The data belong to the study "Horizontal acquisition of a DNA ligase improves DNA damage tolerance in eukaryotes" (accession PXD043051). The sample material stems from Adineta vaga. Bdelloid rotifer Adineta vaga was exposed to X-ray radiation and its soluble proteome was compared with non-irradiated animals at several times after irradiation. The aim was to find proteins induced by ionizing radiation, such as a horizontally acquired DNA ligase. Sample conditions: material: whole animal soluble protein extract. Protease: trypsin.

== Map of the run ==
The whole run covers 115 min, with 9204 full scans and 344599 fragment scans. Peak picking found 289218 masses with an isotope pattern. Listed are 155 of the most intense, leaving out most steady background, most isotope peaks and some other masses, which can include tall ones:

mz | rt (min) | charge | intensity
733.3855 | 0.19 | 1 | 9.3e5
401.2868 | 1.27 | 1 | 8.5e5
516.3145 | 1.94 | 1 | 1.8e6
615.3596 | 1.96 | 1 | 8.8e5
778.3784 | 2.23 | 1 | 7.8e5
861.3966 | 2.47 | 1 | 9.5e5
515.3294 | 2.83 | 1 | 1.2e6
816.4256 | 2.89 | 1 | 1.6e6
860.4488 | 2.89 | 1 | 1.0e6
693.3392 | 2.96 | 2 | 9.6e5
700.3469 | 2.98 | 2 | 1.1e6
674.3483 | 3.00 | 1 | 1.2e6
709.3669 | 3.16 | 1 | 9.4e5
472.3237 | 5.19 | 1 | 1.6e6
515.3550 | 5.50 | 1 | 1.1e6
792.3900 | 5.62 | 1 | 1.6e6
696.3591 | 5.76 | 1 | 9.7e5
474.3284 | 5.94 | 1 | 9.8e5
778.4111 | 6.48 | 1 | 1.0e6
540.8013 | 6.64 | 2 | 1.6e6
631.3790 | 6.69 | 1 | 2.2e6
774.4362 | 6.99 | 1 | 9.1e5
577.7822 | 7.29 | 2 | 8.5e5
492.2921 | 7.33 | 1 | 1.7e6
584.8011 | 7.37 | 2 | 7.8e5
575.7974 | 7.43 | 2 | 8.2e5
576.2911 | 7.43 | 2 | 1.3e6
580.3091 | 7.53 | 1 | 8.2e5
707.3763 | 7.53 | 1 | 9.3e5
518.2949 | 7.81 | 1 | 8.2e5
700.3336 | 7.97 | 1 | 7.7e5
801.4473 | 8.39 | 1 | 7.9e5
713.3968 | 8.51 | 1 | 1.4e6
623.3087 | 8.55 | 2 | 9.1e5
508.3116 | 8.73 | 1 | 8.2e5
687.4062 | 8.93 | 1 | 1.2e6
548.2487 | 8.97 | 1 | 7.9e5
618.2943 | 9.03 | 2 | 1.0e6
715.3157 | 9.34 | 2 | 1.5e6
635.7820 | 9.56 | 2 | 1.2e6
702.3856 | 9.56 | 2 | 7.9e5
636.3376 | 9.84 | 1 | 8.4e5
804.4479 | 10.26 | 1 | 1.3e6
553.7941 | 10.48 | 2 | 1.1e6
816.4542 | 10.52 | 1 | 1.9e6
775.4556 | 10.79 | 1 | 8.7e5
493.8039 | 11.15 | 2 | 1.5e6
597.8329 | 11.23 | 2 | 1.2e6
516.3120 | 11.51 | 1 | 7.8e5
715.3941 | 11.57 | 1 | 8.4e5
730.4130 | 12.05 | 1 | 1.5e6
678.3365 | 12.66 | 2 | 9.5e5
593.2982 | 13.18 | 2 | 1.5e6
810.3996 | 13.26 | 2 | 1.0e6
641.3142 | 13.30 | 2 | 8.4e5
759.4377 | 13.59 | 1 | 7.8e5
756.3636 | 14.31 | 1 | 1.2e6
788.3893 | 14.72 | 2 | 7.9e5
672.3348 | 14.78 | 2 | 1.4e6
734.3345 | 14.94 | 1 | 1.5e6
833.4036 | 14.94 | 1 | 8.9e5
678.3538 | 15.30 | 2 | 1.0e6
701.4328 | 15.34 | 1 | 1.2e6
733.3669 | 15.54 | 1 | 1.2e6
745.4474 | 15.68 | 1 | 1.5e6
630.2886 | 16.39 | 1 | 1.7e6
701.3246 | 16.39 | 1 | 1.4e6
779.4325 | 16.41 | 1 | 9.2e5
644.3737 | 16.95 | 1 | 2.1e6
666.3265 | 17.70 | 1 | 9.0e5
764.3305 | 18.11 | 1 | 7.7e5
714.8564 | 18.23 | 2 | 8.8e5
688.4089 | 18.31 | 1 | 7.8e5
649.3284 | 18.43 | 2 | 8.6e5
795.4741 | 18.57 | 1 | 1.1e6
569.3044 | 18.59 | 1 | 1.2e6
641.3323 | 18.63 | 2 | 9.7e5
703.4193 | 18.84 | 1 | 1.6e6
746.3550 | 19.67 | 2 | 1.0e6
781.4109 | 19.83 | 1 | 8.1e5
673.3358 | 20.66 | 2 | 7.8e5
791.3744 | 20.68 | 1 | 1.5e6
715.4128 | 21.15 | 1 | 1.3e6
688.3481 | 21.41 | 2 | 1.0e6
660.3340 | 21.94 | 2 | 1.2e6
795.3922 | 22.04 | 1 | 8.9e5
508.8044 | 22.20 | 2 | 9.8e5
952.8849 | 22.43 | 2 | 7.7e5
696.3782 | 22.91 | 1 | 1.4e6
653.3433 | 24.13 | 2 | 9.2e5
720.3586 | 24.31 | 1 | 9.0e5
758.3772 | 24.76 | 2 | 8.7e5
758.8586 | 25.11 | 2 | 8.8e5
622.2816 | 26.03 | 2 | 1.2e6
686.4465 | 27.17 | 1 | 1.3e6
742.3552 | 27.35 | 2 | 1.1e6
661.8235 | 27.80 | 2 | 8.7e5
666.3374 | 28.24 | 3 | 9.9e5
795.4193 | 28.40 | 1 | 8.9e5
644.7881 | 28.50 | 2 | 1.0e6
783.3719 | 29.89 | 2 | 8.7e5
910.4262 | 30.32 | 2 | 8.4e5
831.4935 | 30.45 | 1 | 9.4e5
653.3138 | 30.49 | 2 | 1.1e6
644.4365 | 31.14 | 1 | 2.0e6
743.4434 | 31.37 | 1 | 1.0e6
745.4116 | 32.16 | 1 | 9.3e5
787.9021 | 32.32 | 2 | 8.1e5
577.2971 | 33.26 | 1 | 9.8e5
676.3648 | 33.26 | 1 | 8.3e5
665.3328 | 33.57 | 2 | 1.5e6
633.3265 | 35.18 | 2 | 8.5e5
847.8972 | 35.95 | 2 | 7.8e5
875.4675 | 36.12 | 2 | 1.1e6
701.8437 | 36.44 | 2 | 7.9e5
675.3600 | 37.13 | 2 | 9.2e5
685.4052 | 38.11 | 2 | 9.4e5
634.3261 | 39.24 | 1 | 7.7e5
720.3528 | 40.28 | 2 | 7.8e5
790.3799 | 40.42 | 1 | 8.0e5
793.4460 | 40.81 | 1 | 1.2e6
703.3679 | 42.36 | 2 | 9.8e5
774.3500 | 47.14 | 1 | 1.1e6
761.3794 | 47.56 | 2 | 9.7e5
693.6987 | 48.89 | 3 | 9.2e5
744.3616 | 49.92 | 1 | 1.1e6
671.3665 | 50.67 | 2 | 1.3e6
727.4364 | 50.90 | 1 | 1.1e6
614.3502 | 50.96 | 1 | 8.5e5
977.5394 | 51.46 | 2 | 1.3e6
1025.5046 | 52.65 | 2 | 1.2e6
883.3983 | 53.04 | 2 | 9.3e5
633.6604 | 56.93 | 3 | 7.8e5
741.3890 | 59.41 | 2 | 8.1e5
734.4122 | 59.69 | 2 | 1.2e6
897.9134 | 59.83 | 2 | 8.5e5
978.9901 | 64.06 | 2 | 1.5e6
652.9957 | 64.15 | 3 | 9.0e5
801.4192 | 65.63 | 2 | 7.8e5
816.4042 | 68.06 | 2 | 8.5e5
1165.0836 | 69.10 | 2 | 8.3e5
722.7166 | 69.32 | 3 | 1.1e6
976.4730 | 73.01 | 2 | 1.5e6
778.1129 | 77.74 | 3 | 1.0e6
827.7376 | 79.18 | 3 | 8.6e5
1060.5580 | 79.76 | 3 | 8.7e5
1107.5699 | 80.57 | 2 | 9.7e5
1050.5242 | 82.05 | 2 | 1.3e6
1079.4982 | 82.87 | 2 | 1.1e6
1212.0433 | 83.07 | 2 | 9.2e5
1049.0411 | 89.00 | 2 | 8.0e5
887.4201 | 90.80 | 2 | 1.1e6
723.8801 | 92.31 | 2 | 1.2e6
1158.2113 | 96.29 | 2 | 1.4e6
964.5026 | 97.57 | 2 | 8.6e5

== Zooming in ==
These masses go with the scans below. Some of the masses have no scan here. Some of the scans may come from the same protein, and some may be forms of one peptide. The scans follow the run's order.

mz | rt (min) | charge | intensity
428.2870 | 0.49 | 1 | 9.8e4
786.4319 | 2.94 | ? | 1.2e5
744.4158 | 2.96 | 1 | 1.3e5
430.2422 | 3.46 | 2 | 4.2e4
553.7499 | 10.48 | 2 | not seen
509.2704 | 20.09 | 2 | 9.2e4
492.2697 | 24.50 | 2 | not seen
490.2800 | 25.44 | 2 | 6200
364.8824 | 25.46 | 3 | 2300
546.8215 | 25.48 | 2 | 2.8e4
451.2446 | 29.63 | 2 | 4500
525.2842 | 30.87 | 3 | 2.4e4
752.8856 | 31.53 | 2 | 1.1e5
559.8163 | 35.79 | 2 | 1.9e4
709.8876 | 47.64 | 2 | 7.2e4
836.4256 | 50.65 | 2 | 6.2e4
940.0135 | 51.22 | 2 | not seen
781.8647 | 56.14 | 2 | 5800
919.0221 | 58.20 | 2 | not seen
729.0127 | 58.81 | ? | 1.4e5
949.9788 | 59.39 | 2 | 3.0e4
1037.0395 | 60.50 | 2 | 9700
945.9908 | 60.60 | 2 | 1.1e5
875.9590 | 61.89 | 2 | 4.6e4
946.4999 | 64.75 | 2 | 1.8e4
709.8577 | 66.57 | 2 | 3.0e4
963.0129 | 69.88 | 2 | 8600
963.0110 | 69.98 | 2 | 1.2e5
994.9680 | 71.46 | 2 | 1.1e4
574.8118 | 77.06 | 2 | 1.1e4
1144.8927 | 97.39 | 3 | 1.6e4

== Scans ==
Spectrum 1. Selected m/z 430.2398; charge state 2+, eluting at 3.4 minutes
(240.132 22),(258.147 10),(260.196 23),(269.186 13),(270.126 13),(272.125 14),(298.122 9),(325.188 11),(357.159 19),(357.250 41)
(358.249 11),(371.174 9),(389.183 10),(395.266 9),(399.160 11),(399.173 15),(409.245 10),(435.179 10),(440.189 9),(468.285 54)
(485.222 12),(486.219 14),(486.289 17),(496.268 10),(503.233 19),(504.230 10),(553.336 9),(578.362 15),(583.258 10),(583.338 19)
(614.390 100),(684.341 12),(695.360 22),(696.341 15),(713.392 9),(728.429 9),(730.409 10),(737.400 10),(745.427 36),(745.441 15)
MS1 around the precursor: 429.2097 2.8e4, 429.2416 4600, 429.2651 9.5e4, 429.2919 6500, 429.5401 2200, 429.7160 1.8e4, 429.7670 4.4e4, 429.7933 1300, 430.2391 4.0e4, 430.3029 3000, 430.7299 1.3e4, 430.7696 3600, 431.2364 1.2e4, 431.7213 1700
Possible peptides:
1. NMKEPLK [very strong]
Labelled peaks: 614.390 (y5), 468.285 (y4-H2O), 357.250 (y3), 745.427 (y6), 260.196 (y2), 695.360 (b6-H2O), 240.132 (int. KE-H2O), 357.159 (b3-NH3), 503.233 (b4), 486.289 (y4), 696.341 (b6-NH3), 485.222 (b4-H2O), 389.183 (int. MKE), 258.147 (int. KE), 583.258 (b5-NH3), 371.174 (int. MKE-H2O)

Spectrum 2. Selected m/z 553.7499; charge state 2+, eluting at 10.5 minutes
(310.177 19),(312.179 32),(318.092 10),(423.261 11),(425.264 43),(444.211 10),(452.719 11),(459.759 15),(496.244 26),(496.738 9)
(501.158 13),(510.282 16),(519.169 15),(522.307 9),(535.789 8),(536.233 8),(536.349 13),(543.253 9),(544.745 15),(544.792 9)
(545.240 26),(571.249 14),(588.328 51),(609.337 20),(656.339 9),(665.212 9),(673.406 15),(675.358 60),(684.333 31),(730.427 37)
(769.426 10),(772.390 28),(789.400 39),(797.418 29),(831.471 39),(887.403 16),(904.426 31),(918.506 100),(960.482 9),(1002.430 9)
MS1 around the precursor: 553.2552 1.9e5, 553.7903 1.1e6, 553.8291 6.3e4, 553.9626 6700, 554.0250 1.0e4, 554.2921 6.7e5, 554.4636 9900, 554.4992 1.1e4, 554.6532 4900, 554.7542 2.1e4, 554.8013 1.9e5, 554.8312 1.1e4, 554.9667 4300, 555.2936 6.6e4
Possible peptides:
1. DSDNIYSHR [strong]
Labelled peaks: 675.358 (y5), 789.400 (y6), 312.179 (y2), 904.426 (y7), 545.240 (precursor-NH3²⁺), 887.403 (y7-NH3), 544.745 (precursor-H2O²⁺), 452.719 (y7²⁺), 318.092 (b3)

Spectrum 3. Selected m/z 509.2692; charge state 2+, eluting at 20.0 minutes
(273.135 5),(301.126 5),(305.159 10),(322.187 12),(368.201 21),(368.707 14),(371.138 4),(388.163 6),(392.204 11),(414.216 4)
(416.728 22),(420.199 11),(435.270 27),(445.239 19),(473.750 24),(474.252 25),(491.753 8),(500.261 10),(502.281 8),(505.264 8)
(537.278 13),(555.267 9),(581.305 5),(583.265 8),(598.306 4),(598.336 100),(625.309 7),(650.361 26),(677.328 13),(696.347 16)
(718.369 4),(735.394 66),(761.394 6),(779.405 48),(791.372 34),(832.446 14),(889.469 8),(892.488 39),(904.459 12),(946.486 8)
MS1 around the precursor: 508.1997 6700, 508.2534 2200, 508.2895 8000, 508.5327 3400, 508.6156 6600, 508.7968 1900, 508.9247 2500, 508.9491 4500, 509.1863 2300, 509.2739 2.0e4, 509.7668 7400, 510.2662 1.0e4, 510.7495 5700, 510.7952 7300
Possible peptides:
1. AGGPHYIFR [weak]
2. AGGPHYLFR [weak]
Labelled peaks, taking the likeliest candidate: 598.336 (y4), 735.394 (y5), 435.270 (y3), 474.252 (y8²⁺ iso1), 473.750 (y8²⁺), 416.728 (y6²⁺), 368.201 (y5²⁺), 445.239 (y7²⁺), 696.347 (b7), 832.446 (y6), 322.187 (y2), 420.199 (b5), 392.204 (a5), 500.261 (precursor-H2O²⁺), 305.159 (y2-NH3), 555.267 (a6), 889.469 (y7), 946.486 (y8), 583.265 (b6), 581.305 (y4-NH3), 414.216 (int. HYI), 718.369 (y5-NH3)

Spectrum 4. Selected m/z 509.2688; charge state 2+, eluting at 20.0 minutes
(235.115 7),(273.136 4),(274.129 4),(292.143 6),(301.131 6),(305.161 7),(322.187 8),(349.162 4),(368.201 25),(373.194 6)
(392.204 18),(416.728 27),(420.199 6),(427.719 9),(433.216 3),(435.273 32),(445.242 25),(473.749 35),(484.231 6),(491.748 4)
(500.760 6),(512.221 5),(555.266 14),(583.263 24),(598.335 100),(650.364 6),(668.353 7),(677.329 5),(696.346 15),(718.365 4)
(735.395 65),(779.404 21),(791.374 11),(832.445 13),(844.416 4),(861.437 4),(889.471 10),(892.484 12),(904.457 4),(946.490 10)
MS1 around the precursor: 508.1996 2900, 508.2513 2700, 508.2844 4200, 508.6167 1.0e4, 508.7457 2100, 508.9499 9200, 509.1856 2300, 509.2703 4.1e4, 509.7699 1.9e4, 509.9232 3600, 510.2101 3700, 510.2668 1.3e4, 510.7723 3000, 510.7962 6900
Possible peptides:
1. AGGPHYIFR [weak]
2. AGGPHYLFR [weak]
Labelled peaks, taking the likeliest candidate: 598.335 (y4), 735.395 (y5), 473.749 (y8²⁺), 435.273 (y3), 416.728 (y6²⁺), 368.201 (y5²⁺), 445.242 (y7²⁺), 583.263 (b6), 392.204 (a5), 696.346 (b7), 555.266 (a6), 832.445 (y6), 946.490 (y8), 889.471 (y7), 322.187 (y2), 305.161 (y2-NH3), 668.353 (a7), 292.143 (int. GPH), 420.199 (b5), 301.131 (int. HY), 349.162 (int. GGPH), 273.136 (int. HY-CO), 718.365 (y5-NH3)

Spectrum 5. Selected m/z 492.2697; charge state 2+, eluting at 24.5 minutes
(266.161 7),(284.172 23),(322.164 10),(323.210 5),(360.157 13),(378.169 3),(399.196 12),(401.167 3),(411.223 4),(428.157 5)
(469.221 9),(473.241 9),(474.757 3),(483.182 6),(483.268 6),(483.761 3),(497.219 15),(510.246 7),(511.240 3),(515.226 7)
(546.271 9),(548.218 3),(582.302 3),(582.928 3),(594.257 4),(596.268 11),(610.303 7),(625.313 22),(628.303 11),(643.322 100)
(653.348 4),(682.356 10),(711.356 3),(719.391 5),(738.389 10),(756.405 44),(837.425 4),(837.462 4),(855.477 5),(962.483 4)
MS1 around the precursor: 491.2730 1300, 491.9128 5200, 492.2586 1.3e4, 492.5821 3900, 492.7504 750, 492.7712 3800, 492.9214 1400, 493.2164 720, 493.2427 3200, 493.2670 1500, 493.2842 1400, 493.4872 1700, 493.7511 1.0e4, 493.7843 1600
Possible peptides:
1. QVLPFDHK [very strong]
Labelled peaks: 643.322 (y5), 756.405 (y6), 284.172 (y2), 625.313 (y5-H2O), 497.219 (int. PFDH), 360.157 (int. PFD), 399.196 (y3), 738.389 (y6-H2O), 322.164 (y5²⁺), 682.356 (b6-H2O), 546.271 (y4), 473.241 (int. LPFD), 266.161 (y2-H2O), 483.268 (precursor-H2O²⁺), 323.210 (b3-H2O), 855.477 (y7), 837.462 (y7-H2O), 837.425 (b7), 483.761 (precursor-NH3²⁺)

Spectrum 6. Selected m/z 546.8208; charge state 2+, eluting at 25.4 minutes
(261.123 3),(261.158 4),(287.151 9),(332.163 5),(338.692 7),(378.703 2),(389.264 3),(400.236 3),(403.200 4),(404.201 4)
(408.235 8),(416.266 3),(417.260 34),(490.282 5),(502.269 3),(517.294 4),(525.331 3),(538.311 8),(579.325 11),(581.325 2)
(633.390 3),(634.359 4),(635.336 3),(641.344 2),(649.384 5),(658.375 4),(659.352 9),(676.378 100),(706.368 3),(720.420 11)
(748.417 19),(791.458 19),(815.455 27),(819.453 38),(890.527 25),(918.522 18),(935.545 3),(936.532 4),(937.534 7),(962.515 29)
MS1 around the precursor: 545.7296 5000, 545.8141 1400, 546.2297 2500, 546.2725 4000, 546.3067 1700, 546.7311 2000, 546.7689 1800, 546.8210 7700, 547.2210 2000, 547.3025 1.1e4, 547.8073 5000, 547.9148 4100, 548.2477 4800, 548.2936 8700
Possible peptides:
1. IFRPYAAVR [very strong]
Labelled peaks: 676.378 (y6), 819.453 (b7), 417.260 (b3), 962.515 (y8-NH3), 815.455 (y7-NH3), 890.527 (a8), 748.417 (b6), 791.458 (a7), 918.522 (b8), 720.420 (a6), 579.325 (y5), 659.352 (y6-NH3), 408.235 (y7-NH3²⁺), 538.311 (precursor-NH3²⁺), 338.692 (y6²⁺), 490.282 (y8²⁺), 332.163 (int. PYA), 261.158 (b2), 403.200 (int. PYAA), 416.266 (y4), 400.236 (b3-NH3), 261.123 (int. PY), 389.264 (a3), 502.269 (int. PYAAV)

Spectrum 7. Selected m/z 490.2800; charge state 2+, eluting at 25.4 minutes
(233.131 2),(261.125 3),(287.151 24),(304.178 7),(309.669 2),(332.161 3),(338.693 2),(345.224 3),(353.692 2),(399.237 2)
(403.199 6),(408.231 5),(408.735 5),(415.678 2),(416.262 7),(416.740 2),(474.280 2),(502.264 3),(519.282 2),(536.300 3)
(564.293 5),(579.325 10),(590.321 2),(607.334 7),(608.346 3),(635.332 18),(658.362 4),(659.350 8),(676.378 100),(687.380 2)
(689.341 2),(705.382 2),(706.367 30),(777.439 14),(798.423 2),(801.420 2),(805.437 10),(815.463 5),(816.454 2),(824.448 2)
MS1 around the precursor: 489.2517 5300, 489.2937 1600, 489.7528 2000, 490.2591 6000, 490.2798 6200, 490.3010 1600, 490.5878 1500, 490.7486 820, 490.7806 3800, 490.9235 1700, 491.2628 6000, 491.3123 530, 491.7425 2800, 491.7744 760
Relative to scan 6, this peptide measures about 113.08 Da lighter. The peaks in common include scan 6's y4, y5, y6 and y6²⁺. Moved by the same mass: scan 6's b3 to 304.178 (b2 here), b6 to 635.332 (b5 here), b7 to 706.367 (b6 here), b8 to 805.437 (b7 here).
Possible peptides:
1. FRPYAAVR [very strong]
Labelled peaks: 676.378 (y6), 706.367 (b6), 287.151 (b2-NH3), 635.332 (b5), 777.439 (a7), 579.325 (y5), 805.437 (b7), 659.350 (y6-NH3), 607.334 (a5), 416.262 (y4), 304.178 (b2), 403.199 (int. PYAA), 564.293 (b4), 408.231 (y7-NH3²⁺), 536.300 (a4), 332.161 (int. PYA), 502.264 (int. PYAAV), 261.125 (int. PY), 345.224 (y3), 338.693 (y6²⁺), 233.131 (int. PY-CO), 416.740 (y7²⁺), 689.341 (b6-NH3), 399.237 (y4-NH3)

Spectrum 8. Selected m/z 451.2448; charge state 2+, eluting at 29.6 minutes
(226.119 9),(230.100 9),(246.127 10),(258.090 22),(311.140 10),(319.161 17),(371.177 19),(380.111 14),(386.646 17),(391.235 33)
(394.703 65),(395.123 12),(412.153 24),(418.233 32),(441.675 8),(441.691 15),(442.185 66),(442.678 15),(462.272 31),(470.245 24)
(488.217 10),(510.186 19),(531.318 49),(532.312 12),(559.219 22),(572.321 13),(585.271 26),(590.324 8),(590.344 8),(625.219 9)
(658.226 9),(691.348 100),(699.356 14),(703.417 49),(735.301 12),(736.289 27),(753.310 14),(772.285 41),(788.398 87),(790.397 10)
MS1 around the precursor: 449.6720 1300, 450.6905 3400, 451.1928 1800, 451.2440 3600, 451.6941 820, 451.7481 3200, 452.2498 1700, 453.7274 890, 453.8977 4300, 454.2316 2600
Possible peptides:
1. IPC(+57.02)IVDGK [strong]
Labelled peaks: 691.348 (y6), 788.398 (y7), 394.703 (y7²⁺), 531.318 (y5), 418.233 (y4), 585.271 (int. PC(+57.02)IVD), 470.245 (int. PC(+57.02)IV), 371.177 (b3), 319.161 (y3), 488.217 (int. C(+57.02)IVD)

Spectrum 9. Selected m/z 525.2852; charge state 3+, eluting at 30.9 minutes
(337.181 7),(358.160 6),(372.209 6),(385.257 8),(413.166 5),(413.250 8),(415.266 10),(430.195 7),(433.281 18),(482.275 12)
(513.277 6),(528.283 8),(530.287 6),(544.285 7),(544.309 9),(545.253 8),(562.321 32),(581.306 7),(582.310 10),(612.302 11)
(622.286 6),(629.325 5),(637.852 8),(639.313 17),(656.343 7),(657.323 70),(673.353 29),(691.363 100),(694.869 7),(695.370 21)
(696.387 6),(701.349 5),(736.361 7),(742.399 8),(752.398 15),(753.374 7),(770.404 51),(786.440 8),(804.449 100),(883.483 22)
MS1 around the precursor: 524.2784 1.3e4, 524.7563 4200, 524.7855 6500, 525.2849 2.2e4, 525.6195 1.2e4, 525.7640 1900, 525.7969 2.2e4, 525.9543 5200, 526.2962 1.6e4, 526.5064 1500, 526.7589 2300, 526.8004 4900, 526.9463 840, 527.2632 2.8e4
Possible peptides:
1. VQDKLADIELTSNK [weak]
Labelled peaks: 804.449 (y7), 691.363 (y6), 770.404 (b7), 562.321 (y5), 673.353 (y6-H2O), 883.483 (b8), 752.398 (b7-H2O), 544.309 (y5-H2O), 786.440 (y7-H2O), 337.181 (y6-H2O²⁺), 753.374 (b7-NH3), 358.160 (int. DIE)

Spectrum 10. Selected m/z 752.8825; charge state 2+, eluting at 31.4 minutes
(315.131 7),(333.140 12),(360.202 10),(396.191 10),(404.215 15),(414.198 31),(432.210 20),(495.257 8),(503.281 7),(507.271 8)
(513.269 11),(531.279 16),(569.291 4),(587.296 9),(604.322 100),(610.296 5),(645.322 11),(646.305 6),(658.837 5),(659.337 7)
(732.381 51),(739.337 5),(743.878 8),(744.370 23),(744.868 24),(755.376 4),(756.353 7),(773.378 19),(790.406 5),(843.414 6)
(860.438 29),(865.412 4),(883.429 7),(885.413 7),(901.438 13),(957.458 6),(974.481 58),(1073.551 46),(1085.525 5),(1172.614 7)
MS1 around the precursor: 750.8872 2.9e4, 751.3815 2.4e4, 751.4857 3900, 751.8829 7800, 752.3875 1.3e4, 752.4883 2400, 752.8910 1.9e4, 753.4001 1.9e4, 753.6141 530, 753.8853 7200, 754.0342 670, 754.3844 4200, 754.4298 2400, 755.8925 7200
Possible peptides:
1. STGSVVNQQPFGGAR [very strong]
Labelled peaks: 604.322 (y6), 974.481 (y9), 732.381 (y7), 1073.551 (y10), 414.198 (b5-H2O), 860.438 (y8), 744.868 (precursor-NH3²⁺ iso1), 744.370 (precursor-NH3²⁺), 432.210 (b5), 773.378 (b8), 531.279 (b6), 404.215 (a5), 901.438 (b9), 333.140 (b4), 513.269 (b6-H2O), 645.322 (b7), 360.202 (y4), 587.296 (y6-NH3), 507.271 (y5), 743.878 (precursor-H2O²⁺), 1172.614 (y11), 315.131 (b4-H2O), 659.337 (y13²⁺ iso1), 883.429 (b9-H2O), 503.281 (a6), 756.353 (b8-NH3), 957.458 (y9-NH3), 843.414 (y8-NH3), 658.837 (y13²⁺), 755.376 (b8-H2O)

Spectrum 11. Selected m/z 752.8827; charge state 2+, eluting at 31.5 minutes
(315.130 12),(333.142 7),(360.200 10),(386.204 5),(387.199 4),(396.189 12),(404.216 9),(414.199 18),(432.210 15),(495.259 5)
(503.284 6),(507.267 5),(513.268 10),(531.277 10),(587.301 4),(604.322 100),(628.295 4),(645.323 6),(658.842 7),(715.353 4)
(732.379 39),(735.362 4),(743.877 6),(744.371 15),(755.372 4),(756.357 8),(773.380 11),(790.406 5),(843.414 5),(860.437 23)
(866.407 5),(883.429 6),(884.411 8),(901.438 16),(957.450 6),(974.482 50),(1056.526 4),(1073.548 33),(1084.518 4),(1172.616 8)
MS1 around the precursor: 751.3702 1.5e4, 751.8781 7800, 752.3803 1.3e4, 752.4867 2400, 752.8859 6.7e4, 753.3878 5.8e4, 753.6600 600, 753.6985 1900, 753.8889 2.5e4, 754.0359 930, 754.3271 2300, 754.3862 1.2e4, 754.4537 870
Same precursor as scan 10 and at about the same time. Shared peaks include scan 10's y5, y6, y7, y8, y9, y10, y11 and y13²⁺.
Possible peptides:
1. STGSVVNQQPFGGAR [very strong]
Labelled peaks: 604.322 (y6), 974.482 (y9), 732.379 (y7), 1073.548 (y10), 860.437 (y8), 414.199 (b5-H2O), 901.438 (b9), 744.371 (precursor-NH3²⁺), 432.210 (b5), 315.130 (b4-H2O), 773.380 (b8), 531.277 (b6), 513.268 (b6-H2O), 360.200 (y4), 404.216 (a5), 1172.616 (y11), 884.411 (b9-NH3), 756.357 (b8-NH3), 333.142 (b4), 658.842 (y13²⁺), 883.429 (b9-H2O), 743.877 (precursor-H2O²⁺), 645.323 (b7), 957.450 (y9-NH3), 503.284 (a6), 507.267 (y5), 843.414 (y8-NH3), 755.372 (b8-H2O), 628.295 (b7-NH3), 1056.526 (y10-NH3), 715.353 (y7-NH3)

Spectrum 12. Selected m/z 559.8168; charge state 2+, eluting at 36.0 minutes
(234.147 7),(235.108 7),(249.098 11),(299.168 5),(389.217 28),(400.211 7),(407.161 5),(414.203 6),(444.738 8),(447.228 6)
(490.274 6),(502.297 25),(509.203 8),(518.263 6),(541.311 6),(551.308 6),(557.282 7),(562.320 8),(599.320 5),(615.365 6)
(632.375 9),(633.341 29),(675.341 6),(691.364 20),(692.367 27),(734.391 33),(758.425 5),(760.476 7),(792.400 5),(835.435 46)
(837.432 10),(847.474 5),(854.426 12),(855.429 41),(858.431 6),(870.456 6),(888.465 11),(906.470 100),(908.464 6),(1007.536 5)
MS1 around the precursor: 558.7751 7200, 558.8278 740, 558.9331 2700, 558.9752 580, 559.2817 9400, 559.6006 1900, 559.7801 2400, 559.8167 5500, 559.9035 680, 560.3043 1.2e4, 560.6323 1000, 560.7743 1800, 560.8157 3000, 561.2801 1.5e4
Possible peptides:
1. LVATTMLGQGK [very strong]
Labelled peaks: 906.470 (y9), 835.435 (y8), 734.391 (y7), 633.341 (y6), 389.217 (y4), 502.297 (y5), 888.465 (y9-H2O), 444.738 (y9-H2O²⁺), 447.228 (int. TTML), 551.308 (precursor-NH3²⁺), 599.320 (b6-H2O)

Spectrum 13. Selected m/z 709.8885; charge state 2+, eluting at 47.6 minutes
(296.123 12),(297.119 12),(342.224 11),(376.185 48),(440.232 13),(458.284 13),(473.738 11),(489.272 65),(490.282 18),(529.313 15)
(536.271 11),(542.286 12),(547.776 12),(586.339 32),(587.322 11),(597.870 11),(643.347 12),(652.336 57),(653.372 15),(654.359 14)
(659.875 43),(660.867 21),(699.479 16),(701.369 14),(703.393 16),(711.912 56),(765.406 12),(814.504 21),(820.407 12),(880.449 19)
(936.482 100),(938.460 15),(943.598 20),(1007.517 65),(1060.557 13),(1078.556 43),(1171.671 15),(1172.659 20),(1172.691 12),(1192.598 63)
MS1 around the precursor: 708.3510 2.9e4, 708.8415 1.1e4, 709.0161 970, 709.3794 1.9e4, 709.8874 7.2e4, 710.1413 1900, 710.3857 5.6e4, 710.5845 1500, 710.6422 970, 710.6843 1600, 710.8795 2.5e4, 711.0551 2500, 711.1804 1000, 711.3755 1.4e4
Possible peptides:
1. LINAAGNLYLNDK [very strong]
Labelled peaks: 936.482 (y8), 1007.517 (y9), 489.272 (y4), 1192.598 (y11), 652.336 (y5), 376.185 (y3), 1078.556 (y10), 701.369 (precursor-NH3²⁺), 654.359 (b7), 1060.557 (y10-H2O), 440.232 (y7²⁺), 765.406 (y6)

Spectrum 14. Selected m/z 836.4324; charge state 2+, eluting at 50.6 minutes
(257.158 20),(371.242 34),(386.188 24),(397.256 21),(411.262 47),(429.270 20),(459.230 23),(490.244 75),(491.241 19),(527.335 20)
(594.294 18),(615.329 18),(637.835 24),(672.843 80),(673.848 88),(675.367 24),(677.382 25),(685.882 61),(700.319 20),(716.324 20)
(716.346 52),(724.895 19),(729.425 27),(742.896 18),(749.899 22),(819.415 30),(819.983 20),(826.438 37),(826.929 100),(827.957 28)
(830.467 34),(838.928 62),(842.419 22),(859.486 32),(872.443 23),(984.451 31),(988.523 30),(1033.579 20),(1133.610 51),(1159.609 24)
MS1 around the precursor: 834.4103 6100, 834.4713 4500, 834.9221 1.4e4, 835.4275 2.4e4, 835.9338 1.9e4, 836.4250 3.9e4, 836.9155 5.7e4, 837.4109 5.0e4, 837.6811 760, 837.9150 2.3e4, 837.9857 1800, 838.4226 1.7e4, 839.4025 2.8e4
Possible peptides:
1. LVDMVLERPESPMR [strong]
Labelled peaks: 672.843 (y11²⁺), 490.244 (y4), 716.346 (y6), 984.451 (y8-NH3), 386.188 (y3-NH3), 459.230 (b4), 872.443 (y7)

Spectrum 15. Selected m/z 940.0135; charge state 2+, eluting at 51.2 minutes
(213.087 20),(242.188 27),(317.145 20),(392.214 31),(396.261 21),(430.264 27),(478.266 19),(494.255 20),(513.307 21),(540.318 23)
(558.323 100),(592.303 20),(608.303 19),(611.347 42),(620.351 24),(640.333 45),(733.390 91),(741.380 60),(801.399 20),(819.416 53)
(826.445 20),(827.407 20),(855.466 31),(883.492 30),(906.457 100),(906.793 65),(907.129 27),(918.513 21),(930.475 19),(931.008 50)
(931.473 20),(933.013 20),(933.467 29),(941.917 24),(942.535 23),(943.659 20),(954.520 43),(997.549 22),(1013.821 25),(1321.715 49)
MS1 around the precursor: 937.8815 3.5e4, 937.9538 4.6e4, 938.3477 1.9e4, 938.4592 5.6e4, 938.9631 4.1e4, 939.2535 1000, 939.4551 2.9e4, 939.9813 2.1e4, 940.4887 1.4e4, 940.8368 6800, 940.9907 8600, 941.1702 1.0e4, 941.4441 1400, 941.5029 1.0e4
Possible peptides:
1. KITQSPN(+0.98)LAAITFTGSTK [strong]
Labelled peaks: 558.323 (b5), 741.380 (y7), 819.416 (y16²⁺), 931.008 (precursor-H2O²⁺), 1321.715 (y13), 640.333 (y6), 954.520 (b9), 611.347 (b12-H2O²⁺), 392.214 (y4), 883.492 (b8), 242.188 (b2), 620.351 (b12²⁺), 540.318 (b5-H2O), 317.145 (int. TQS), 213.087 (int. PN(+0.98))

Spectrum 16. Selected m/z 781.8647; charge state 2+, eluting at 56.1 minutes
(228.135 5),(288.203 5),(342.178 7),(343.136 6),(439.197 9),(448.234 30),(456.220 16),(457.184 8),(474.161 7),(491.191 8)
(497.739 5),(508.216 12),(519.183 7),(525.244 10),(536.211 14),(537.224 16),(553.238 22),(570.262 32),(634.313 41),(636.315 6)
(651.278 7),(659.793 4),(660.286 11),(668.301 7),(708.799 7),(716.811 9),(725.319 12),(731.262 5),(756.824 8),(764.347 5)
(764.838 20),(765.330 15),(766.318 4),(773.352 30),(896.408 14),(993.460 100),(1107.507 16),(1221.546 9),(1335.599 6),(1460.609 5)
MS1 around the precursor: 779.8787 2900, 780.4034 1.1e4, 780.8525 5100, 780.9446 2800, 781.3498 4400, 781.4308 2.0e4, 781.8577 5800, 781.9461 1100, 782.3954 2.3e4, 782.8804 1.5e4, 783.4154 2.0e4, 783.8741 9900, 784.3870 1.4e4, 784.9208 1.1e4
Possible peptides:
1. INNNNPDFWC(+57.02)LR [very strong]
Labelled peaks: 993.460 (y7), 634.313 (y4), 570.262 (b5), 448.234 (y3), 773.352 (precursor-NH3²⁺), 553.238 (b5-NH3), 456.220 (b4), 1107.507 (y8), 896.408 (y6), 725.319 (y11²⁺), 716.811 (y11-NH3²⁺), 1221.546 (y9), 439.197 (b4-NH3), 668.301 (y10²⁺), 342.178 (b3), 343.136 (int. NNN), 1335.599 (y10), 288.203 (y2), 228.135 (b2)

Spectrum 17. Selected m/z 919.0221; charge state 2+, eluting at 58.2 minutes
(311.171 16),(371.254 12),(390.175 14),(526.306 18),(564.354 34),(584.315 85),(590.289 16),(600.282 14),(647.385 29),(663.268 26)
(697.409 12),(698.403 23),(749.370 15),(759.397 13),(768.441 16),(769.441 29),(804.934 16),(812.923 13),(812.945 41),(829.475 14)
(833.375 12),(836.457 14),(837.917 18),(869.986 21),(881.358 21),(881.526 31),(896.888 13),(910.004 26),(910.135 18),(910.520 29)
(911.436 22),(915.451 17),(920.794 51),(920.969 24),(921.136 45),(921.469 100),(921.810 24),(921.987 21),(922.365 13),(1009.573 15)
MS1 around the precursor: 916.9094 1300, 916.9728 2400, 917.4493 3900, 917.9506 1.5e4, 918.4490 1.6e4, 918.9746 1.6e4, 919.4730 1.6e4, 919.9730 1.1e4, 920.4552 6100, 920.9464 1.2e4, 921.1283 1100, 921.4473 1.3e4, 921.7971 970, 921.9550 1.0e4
Possible peptides:
1. VLHTLTYQLALPQPSR [strong]
Labelled peaks: 584.315 (y5), 812.945 (y14²⁺), 564.354 (b5), 881.526 (y8), 647.385 (b6-H2O), 910.520 (precursor-NH3²⁺), 910.004 (precursor-H2O²⁺), 526.306 (b9-H2O²⁺), 768.441 (y7), 1009.573 (y9), 697.409 (y6)

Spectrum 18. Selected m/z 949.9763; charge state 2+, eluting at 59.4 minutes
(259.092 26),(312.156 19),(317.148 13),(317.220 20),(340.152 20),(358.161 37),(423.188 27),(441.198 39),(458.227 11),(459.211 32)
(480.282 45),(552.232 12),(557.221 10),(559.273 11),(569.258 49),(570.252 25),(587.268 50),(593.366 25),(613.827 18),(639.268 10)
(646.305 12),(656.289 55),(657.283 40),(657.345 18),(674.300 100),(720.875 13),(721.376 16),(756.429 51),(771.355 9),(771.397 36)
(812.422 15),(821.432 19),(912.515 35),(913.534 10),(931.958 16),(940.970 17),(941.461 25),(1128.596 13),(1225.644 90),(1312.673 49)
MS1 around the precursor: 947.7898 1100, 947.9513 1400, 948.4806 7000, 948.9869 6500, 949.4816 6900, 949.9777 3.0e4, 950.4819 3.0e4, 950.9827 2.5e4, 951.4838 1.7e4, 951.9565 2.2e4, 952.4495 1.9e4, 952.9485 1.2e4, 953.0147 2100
Possible peptides: none found

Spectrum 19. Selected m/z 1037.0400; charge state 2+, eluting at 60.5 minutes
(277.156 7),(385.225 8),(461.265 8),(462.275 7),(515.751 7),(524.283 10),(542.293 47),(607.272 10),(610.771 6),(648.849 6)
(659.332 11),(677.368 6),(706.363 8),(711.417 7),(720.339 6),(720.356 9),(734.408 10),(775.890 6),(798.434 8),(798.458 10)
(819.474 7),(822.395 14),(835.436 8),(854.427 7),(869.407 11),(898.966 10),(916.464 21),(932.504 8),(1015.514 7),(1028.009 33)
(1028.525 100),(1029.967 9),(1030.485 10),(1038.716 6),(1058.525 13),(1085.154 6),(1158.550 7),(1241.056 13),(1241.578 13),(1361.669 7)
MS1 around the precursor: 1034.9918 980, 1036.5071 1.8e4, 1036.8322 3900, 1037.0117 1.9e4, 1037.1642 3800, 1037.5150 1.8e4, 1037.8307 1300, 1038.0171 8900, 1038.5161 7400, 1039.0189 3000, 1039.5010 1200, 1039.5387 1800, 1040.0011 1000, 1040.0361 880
Possible peptides:
1. QLYSDLPVVHVYATNEPK [strong]
Labelled peaks: 1028.525 (precursor-NH3²⁺), 916.464 (b8), 822.395 (y7), 1058.525 (y9), 659.332 (y6), 607.272 (b5), 720.356 (b6), 677.368 (y12²⁺)

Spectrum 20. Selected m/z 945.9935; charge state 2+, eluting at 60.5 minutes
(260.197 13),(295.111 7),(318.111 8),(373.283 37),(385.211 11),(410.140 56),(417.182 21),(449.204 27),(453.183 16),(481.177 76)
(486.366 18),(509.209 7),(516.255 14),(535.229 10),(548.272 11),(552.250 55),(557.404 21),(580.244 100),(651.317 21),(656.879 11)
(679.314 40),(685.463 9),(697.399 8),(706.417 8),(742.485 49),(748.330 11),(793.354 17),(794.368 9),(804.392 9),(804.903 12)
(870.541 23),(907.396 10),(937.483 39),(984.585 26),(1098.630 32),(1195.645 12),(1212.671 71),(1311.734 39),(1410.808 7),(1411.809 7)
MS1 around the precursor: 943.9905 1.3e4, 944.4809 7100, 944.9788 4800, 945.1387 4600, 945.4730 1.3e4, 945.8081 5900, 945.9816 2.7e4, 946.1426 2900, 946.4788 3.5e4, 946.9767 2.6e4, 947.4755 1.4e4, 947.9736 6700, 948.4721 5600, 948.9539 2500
Possible peptides:
1. YMDAVVNNNQGQALLLK [very strong]
Labelled peaks: 580.244 (b5), 481.177 (b4), 1212.671 (y11), 410.140 (b3), 552.250 (a5), 742.485 (y7), 679.314 (b6), 1311.734 (y12), 937.483 (precursor-NH3²⁺), 373.283 (y3), 1098.630 (y10), 984.585 (y9), 870.541 (y8), 557.404 (y5), 651.317 (a6), 417.182 (int. MDAV), 486.366 (y4), 793.354 (b7), 453.183 (a4), 260.197 (y2), 1195.645 (y11-NH3), 385.211 (int. DAVV), 907.396 (b8), 685.463 (y6), 318.111 (int. MDA), 697.399 (y13-NH3²⁺), 1411.809 (y13 iso1), 1410.808 (y13), 295.111 (b2)

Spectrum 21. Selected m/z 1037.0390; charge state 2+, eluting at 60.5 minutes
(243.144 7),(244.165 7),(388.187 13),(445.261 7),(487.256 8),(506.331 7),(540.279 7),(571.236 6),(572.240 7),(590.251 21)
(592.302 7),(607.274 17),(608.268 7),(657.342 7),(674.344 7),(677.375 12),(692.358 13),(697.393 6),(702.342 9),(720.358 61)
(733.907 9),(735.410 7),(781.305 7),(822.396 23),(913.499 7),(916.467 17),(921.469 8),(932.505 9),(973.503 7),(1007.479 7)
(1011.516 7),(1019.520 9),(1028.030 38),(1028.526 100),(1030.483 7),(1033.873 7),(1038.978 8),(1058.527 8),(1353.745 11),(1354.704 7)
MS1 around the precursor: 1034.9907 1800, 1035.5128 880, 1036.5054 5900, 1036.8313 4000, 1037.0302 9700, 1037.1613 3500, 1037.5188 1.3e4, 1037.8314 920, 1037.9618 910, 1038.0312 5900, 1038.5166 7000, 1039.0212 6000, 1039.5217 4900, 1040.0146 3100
The same precursor as scan 19 and at about the same time. Shared peaks include scan 19's b5, b6, b8, y7, y9 and y12²⁺.
Possible peptides:
1. QLYSDLPVVHVYATNEPK [strong]
Labelled peaks: 1028.526 (precursor-NH3²⁺), 720.358 (b6), 1028.030 (precursor-H2O²⁺), 822.396 (y7), 590.251 (b5-NH3), 916.467 (b8), 607.274 (b5), 388.187 (b3-NH3), 692.358 (a6), 677.375 (y12²⁺), 733.907 (y13²⁺), 702.342 (b6-H2O), 921.469 (y8), 487.256 (y4), 1058.527 (y9), 244.165 (y2)

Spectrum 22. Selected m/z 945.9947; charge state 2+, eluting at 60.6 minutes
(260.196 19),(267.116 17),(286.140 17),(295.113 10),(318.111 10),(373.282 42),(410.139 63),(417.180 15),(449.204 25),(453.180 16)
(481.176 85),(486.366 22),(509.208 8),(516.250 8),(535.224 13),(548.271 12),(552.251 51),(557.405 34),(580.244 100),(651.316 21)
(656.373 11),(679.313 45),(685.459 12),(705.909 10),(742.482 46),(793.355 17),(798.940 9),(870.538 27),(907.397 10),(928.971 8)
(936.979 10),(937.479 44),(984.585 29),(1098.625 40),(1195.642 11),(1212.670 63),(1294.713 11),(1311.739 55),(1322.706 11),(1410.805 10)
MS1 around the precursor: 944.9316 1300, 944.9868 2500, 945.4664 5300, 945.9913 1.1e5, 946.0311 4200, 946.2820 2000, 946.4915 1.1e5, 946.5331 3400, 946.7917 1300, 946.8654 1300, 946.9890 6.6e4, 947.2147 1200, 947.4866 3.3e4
Same precursor as scan 20 and at about the same time. Recurring here: that scan's y6, y7, y8, y9, y10, y11, y12 and y13.
Possible peptides:
1. YMDAVVNNNQGQALLLK [very strong]
Labelled peaks: 580.244 (b5), 481.176 (b4), 1212.670 (y11), 410.139 (b3), 1311.739 (y12), 552.251 (a5), 742.482 (y7), 679.313 (b6), 937.479 (precursor-NH3²⁺), 373.282 (y3), 1098.625 (y10), 557.405 (y5), 984.585 (y9), 870.538 (y8), 486.366 (y4), 651.316 (a6), 260.196 (y2), 267.116 (a2), 793.355 (b7), 286.140 (int. DAV), 453.180 (a4), 417.180 (int. MDAV), 685.459 (y6), 1294.713 (y12-NH3), 656.373 (y12²⁺), 1195.642 (y11-NH3), 295.113 (b2), 318.111 (int. MDA), 907.397 (b8), 1410.805 (y13), 705.909 (y13²⁺), 936.979 (precursor-H2O²⁺), 798.940 (y15²⁺)

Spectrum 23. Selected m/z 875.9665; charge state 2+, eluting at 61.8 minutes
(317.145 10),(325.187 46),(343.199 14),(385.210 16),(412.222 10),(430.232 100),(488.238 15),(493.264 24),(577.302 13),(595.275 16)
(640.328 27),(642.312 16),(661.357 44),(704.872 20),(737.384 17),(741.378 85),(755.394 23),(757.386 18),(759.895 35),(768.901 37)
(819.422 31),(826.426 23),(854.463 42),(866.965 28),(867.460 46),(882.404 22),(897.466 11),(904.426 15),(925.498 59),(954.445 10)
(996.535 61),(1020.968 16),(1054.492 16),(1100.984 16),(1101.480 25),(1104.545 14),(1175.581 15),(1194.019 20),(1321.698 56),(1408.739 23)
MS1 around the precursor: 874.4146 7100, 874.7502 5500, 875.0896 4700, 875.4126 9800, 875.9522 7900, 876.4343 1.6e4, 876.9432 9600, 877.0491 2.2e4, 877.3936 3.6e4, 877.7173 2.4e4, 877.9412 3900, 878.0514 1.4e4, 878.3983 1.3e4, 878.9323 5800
Against scan 15, this peptide measures about 128.09 Da lighter. The peaks in common include that scan's y6, y7, y13 and y16²⁺. Moved by the same mass: scan 15's b5 to 430.232 (b4 here), b8 to 755.394 (b7 here), b9 to 826.426 (b8 here).
Possible peptides:
1. ITQSPN(+0.98)LAAITFTGSTK [very strong]
Labelled peaks: 430.232 (b4), 741.378 (y7), 996.535 (y10), 925.498 (y9), 1321.698 (y13), 867.460 (precursor-NH3²⁺), 325.187 (b3-H2O), 661.357 (y13²⁺), 854.463 (y8), 768.901 (y15²⁺), 759.895 (y15-H2O²⁺), 819.422 (y16²⁺), 866.965 (precursor-H2O²⁺), 640.328 (y6), 493.264 (y5), 755.394 (b7), 826.426 (b8), 1408.739 (y14), 704.872 (y14²⁺), 737.384 (b7-H2O), 642.312 (b6), 343.199 (b3), 897.466 (b9), 317.145 (int. TQS), 412.222 (b4-H2O)

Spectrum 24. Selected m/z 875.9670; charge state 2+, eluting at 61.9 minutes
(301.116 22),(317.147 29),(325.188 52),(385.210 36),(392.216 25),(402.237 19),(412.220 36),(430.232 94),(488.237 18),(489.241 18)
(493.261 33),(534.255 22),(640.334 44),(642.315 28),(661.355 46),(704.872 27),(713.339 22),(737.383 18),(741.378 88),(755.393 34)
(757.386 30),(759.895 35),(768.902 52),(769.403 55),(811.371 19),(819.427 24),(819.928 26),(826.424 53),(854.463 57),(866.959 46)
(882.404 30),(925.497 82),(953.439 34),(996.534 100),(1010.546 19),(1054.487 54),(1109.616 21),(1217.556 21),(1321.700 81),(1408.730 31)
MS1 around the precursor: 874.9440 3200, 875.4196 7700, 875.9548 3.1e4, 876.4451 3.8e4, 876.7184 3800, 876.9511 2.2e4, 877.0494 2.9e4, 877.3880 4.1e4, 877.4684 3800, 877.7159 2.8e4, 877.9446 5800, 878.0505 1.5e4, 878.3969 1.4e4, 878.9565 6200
Same precursor as scan 23 and at about the same time. The peaks in common include that scan's y9, y10, y13, y13²⁺, y14, y14²⁺, y15²⁺ and y16²⁺.
Possible peptides:
1. ITQSPN(+0.98)LAAITFTGSTK [very strong]
Labelled peaks: 996.534 (y10), 430.232 (b4), 741.378 (y7), 925.497 (y9), 1321.700 (y13), 854.463 (y8), 769.403 (y15²⁺ iso1), 826.424 (b8), 768.902 (y15²⁺), 325.188 (b3-H2O), 866.959 (precursor-H2O²⁺), 661.355 (y13²⁺), 640.334 (y6), 412.220 (b4-H2O), 759.895 (y15-H2O²⁺), 755.393 (b7), 493.261 (y5), 1408.730 (y14), 317.147 (int. TQS), 642.315 (b6), 704.872 (y14²⁺), 819.928 (y16²⁺ iso1), 392.216 (y4), 819.427 (y16²⁺), 1109.616 (y11), 402.237 (a4), 1010.546 (b10), 737.383 (b7-H2O)

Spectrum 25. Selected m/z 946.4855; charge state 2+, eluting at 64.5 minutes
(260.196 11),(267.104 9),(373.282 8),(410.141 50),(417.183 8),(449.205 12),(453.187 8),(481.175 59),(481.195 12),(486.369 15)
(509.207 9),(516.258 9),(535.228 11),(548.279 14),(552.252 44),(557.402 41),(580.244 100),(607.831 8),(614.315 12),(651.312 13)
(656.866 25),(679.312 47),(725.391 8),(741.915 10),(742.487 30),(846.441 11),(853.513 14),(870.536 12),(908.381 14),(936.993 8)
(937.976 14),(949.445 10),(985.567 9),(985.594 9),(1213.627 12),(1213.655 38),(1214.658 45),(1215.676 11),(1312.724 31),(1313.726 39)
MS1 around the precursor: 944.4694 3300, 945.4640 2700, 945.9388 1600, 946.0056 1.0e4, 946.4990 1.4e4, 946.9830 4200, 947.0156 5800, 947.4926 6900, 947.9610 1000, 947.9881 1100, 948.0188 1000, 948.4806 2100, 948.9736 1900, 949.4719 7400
Compared with scan 22, the neutral mass is about 0.98 Da heavier. Shared peaks include scan 22's b5, b6, y2, y3, y4, y5, y7 and y8. Shifted by that mass, divided by the ion's charge: that scan's y9 to 985.567, y11 to 1213.655, y12 to 1312.724, y12²⁺ to 656.866.
Possible peptides:
1. YMDAVVNNN(+0.98)QGQALLLK [weak]
2. YMDAVVNN(+0.98)NQGQALLLK [very weak]
3. YMDAVVN(+0.98)NNQGQALLLK [very weak]
Labelled peaks, taking the likeliest candidate: 580.244 (b5), 481.175 (b4), 410.141 (b3), 679.312 (b6), 1214.658 (y11 iso1), 552.252 (a5), 557.402 (y5), 1313.726 (y12 iso1), 1213.655 (y11), 1312.724 (y12), 742.487 (y7), 656.866 (y12²⁺), 486.369 (y4), 853.513 (y8-NH3), 937.976 (precursor-NH3²⁺), 870.536 (y8), 260.196 (y2), 741.915 (y14²⁺), 985.567 (y9), 417.183 (int. MDAV), 373.282 (y3)

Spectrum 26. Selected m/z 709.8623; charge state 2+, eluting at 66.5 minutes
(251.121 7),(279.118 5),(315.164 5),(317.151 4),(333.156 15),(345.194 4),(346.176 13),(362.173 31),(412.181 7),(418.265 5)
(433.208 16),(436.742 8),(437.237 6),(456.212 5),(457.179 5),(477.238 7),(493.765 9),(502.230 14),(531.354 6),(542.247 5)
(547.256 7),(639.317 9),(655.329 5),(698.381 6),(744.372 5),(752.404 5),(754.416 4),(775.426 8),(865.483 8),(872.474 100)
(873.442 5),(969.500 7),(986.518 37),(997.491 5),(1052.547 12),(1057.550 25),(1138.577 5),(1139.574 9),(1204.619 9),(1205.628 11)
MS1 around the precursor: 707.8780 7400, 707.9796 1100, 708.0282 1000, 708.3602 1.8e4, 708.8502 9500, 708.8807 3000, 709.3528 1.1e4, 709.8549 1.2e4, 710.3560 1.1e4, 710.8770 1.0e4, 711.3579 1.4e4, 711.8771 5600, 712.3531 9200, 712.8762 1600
Possible peptides:
1. DVFANPEDLSLAK [very strong]
Labelled peaks: 872.474 (y8), 986.518 (y9), 362.173 (b3), 1057.550 (y10), 433.208 (b4), 333.156 (int. FAN), 1205.628 (y11 iso1), 1204.619 (y11), 493.765 (y9²⁺), 775.426 (y7), 436.742 (y8²⁺), 412.181 (int. ANPE), 547.256 (b5), 969.500 (y9-NH3), 531.354 (y5), 418.265 (y4), 655.329 (int. PEDLSL), 542.247 (int. PEDLS)

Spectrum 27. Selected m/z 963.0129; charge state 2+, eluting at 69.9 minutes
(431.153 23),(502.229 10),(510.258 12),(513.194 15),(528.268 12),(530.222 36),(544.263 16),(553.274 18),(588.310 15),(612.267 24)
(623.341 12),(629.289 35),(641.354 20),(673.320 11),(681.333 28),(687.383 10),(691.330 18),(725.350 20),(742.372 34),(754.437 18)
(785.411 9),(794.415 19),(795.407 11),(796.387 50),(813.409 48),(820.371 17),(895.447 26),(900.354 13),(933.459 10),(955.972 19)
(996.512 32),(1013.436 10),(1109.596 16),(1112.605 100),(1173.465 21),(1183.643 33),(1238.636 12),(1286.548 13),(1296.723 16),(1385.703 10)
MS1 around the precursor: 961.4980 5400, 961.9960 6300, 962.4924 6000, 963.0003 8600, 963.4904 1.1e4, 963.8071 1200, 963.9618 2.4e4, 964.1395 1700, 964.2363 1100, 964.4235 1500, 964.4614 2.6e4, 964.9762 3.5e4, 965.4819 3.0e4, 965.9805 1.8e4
Possible peptides:
1. NNSDVVLAPGSIAVLDQGR [strong]
Labelled peaks: 1112.605 (y11), 796.387 (b8-NH3), 813.409 (b8), 530.222 (b5), 629.289 (b6), 742.372 (b7), 1183.643 (y12), 612.267 (b6-NH3), 431.153 (b4), 725.350 (b7-NH3), 1296.723 (y13), 588.310 (y5), 513.194 (b5-NH3), 1238.636 (b13), 795.407 (b8-H2O), 502.229 (a5), 687.383 (y6), 785.411 (a8)
Probable second peptide in the scan: PLESTIIC(+57.02)IDNSDFM(+15.99)R/2 at m/z 963.95, with 528.268 (b5), 641.354 (b6), 754.437 (b7), 900.354 (y7), 1013.436 (y8), 1173.465 (y9), 1286.548 (y10)

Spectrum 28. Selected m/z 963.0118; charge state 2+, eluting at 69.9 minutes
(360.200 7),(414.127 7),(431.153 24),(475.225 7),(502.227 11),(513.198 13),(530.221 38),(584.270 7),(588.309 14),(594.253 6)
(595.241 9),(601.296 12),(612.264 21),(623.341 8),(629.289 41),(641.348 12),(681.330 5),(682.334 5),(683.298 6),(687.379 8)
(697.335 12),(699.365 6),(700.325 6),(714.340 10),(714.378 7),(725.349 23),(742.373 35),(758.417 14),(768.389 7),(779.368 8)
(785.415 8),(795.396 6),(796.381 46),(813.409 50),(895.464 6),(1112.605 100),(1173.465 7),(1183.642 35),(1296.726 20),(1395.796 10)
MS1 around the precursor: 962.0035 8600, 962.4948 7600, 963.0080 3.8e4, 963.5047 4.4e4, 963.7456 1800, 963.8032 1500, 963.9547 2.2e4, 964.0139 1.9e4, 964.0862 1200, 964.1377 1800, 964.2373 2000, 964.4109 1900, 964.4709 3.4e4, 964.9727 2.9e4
The same precursor as scan 27 and at about the same time. The peaks in common include scan 27's b6, b7, b8, y5, y6, y11, y12 and y13.
Possible peptides:
1. NNSDVVLAPGSIAVLDQGR [very strong]
Labelled peaks: 1112.605 (y11), 813.409 (b8), 796.381 (b8-NH3), 629.289 (b6), 530.221 (b5), 1183.642 (y12), 742.373 (b7), 431.153 (b4), 725.349 (b7-NH3), 612.264 (b6-NH3), 1296.726 (y13), 588.309 (y5), 758.417 (y7), 513.198 (b5-NH3), 601.296 (a6), 502.227 (a5), 1395.796 (y14), 785.415 (a8), 687.379 (y6), 360.200 (y3), 714.378 (a7), 414.127 (b4-NH3), 475.225 (y4), 795.396 (b8-H2O)

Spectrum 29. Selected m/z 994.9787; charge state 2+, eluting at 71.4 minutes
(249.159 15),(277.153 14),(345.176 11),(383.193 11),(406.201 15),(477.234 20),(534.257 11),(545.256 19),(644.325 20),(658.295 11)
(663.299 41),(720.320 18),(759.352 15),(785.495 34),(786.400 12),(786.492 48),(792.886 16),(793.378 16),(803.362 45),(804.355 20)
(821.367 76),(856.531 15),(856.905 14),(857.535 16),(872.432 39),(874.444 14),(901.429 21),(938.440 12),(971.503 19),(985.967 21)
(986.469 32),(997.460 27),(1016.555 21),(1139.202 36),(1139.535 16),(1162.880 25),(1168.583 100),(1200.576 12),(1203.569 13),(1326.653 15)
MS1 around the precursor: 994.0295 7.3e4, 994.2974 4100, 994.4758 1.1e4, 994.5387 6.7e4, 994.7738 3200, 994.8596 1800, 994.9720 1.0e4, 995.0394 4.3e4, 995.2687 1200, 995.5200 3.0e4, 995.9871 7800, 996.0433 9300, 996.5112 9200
Possible peptides:
1. LYEAGEGTPGIDYDTFIK [very strong]
Labelled peaks: 1168.583 (y10), 821.367 (b8), 803.362 (b8-H2O), 663.299 (b6), 986.469 (precursor-NH3²⁺), 985.967 (precursor-H2O²⁺), 901.429 (y7), 477.234 (b4), 720.320 (b7), 406.201 (b3), 1326.653 (y12), 249.159 (a2), 856.905 (y16²⁺), 277.153 (b2), 1203.569 (b12), 786.400 (y6), 938.440 (y17²⁺), 534.257 (b5), 383.193 (int. PGID)

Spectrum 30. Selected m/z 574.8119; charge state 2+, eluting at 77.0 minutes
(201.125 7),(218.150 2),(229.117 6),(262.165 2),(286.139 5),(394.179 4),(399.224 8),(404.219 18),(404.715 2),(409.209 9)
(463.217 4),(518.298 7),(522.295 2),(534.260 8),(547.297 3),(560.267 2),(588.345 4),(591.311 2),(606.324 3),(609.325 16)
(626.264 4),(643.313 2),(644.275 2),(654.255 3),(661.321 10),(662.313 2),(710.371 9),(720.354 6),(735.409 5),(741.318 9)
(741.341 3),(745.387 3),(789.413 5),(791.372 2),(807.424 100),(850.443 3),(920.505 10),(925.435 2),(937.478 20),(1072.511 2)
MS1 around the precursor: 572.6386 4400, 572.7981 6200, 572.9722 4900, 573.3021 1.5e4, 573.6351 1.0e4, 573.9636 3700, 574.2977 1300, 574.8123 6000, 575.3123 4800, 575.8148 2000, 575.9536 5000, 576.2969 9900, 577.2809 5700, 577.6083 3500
Possible peptides:
1. DLIPTSLFDK [strong]
Labelled peaks: 807.424 (y7), 404.219 (y7²⁺), 609.325 (y5), 920.505 (y8), 661.321 (int. PTSLFD), 409.209 (y3), 710.371 (y6), 399.224 (int. IPTS), 201.125 (a2), 229.117 (b2), 789.413 (y7-H2O), 286.139 (int. PTS), 463.217 (int. SLFD), 522.295 (y4), 591.311 (y5-H2O)

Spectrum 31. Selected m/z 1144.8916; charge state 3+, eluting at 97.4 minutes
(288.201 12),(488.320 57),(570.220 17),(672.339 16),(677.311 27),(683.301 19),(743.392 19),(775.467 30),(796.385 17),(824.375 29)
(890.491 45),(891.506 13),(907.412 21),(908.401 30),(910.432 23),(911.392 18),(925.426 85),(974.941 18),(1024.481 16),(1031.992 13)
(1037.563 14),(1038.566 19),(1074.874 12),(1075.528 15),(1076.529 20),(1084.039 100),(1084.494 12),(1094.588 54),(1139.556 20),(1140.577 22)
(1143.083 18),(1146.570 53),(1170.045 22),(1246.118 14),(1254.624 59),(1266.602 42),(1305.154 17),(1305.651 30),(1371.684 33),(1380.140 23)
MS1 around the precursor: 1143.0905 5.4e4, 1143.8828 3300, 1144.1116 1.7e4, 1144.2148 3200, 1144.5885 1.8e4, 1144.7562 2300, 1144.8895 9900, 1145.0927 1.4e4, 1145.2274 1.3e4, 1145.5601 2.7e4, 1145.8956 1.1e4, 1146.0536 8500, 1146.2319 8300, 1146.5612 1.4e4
Possible peptides:
1. FVAQC(+57.02)AFTPMLPNDDQLINYGFDSTVSILR [strong]
Labelled peaks: 1084.039 (y19²⁺), 925.426 (b8), 1254.624 (y22²⁺), 488.320 (y4), 1094.588 (y10), 890.491 (y8), 1266.602 (b11), 1371.684 (y12), 908.401 (b8-NH3), 775.467 (y7), 1305.651 (y23²⁺ iso1), 824.375 (b7), 677.311 (b6), 1140.577 (y20²⁺), 907.412 (b8-H2O), 683.301 (int. PNDDQL), 1305.154 (y23²⁺), 796.385 (a7), 570.220 (int. PNDDQ), 1075.528 (y19-NH3²⁺), 1246.118 (y22-NH3²⁺), 1037.563 (y9), 288.201 (y2)

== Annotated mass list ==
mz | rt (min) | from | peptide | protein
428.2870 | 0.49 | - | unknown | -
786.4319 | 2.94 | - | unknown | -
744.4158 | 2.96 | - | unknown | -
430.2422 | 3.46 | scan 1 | NMKEPLK | Multifunctional fusion protein (A0A815BKK3)
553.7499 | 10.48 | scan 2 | DSDNIYSHR | a variant or close relative of Multifunctional fusion protein (A0A815BKK3)
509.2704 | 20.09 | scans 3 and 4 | AGGPHYIFR (I or L uncertain) | Multifunctional fusion protein (A0A815BKK3)
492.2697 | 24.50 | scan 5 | QVLPFDHK | Multifunctional fusion protein (A0A815BKK3)
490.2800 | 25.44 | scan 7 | FRPYAAVR | Amine oxidase (A0A819RK79)
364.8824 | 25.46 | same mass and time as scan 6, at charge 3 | IFRPYAAVR | Amine oxidase (A0A819RK79)
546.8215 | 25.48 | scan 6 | IFRPYAAVR | Amine oxidase (A0A819RK79)
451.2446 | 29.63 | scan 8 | IPC(+57.02)IVDGK | Multifunctional fusion protein (A0A815BKK3)
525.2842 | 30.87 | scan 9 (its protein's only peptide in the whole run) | VQDKLADIELTSNK (uncertain) | Uncharacterized protein (A0A819NXH2), if the peptide is right (rests on one peptide)
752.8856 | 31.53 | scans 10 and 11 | STGSVVNQQPFGGAR | Multifunctional fusion protein (A0A815BKK3)
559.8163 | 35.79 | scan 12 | LVATTMLGQGK | Multifunctional fusion protein (A0A815BKK3)
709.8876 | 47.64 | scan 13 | LINAAGNLYLNDK | Multifunctional fusion protein (A0A815BKK3)
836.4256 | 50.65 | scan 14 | LVDMVLERPESPMR | Annexin (A0A814KTB0)
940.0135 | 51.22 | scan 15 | KITQSPN(+0.98)LAAITFTGSTK | Multifunctional fusion protein (A0A815BKK3)
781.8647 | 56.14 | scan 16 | INNNNPDFWC(+57.02)LR | AAA+ ATPase domain-containing protein (A0A813XL64)
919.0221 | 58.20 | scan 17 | VLHTLTYQLALPQPSR | Microsomal glutathione S-transferase 1 (A0A813PU18)
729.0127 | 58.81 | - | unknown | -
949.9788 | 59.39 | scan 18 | unknown | -
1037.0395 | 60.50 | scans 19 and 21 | QLYSDLPVVHVYATNEPK | AAA+ ATPase domain-containing protein (A0A813XL64)
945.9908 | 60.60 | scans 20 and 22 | YMDAVVNNNQGQALLLK | Amine oxidase (A0A819RK79)
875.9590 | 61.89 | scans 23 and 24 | ITQSPN(+0.98)LAAITFTGSTK | Multifunctional fusion protein (A0A815BKK3)
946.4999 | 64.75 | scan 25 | YMDAVVNNN(+0.98)QGQALLLK (site uncertain) | Amine oxidase (A0A819RK79)
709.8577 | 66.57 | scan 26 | DVFANPEDLSLAK | Microsomal glutathione S-transferase 1 (A0A813PU18)
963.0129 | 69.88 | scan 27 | NNSDVVLAPGSIAVLDQGR | Ubiquitin-like domain-containing protein (A0A814UST3)
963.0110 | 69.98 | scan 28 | NNSDVVLAPGSIAVLDQGR | Ubiquitin-like domain-containing protein (A0A814UST3)
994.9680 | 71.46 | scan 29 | LYEAGEGTPGIDYDTFIK | Annexin (A0A814KTB0)
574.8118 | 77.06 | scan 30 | DLIPTSLFDK | Ubiquitin-like domain-containing protein (A0A814UST3)
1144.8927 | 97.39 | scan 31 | FVAQC(+57.02)AFTPMLPNDDQLINYGFDSTVSILR | Ubiquitin-like domain-containing protein (A0A814UST3)

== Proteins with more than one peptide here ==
- Scans 1, 2, 3, 4, 5, 8, 10, 11, 12, 13, 15, 23 and 24: 10 peptides of Multifunctional fusion protein (OKA104_LOCUS7747, A0A815BKK3, Adineta steineri) or of its close relatives.
- Scans 6, 7, 20, 22 and 25: 3 peptides of Amine oxidase (JYZ213_LOCUS2061, A0A819RK79, Adineta steineri). These scans cover residues 196-204 and 374-390 of its 697 residues.
- Scans 14 and 29: 2 peptides of Annexin (OKA104_LOCUS12712, A0A814KTB0, Adineta steineri). These scans cover residues 108-121 and 230-247 of its 433 residues.
- Scans 16, 19 and 21: 2 peptides of AAA+ ATPase domain-containing protein (EDS130_LOCUS8074, A0A813XL64, Adineta ricciae). These scans cover residues 5011-5028 and 5058-5069 of its 5078 residues.
- Scans 17 and 26: 2 peptides of Microsomal glutathione S-transferase 1 (EDS130_LOCUS16907, A0A813PU18, Adineta ricciae). These scans cover residues 42-54 and 113-128 of its 152 residues.
- Scans 27, 28, 30 and 31: 3 peptides of Ubiquitin-like domain-containing protein (EDS130_LOCUS24102, A0A814UST3, Adineta ricciae). These scans cover residues 476-524 and 703-712 of its 818 residues.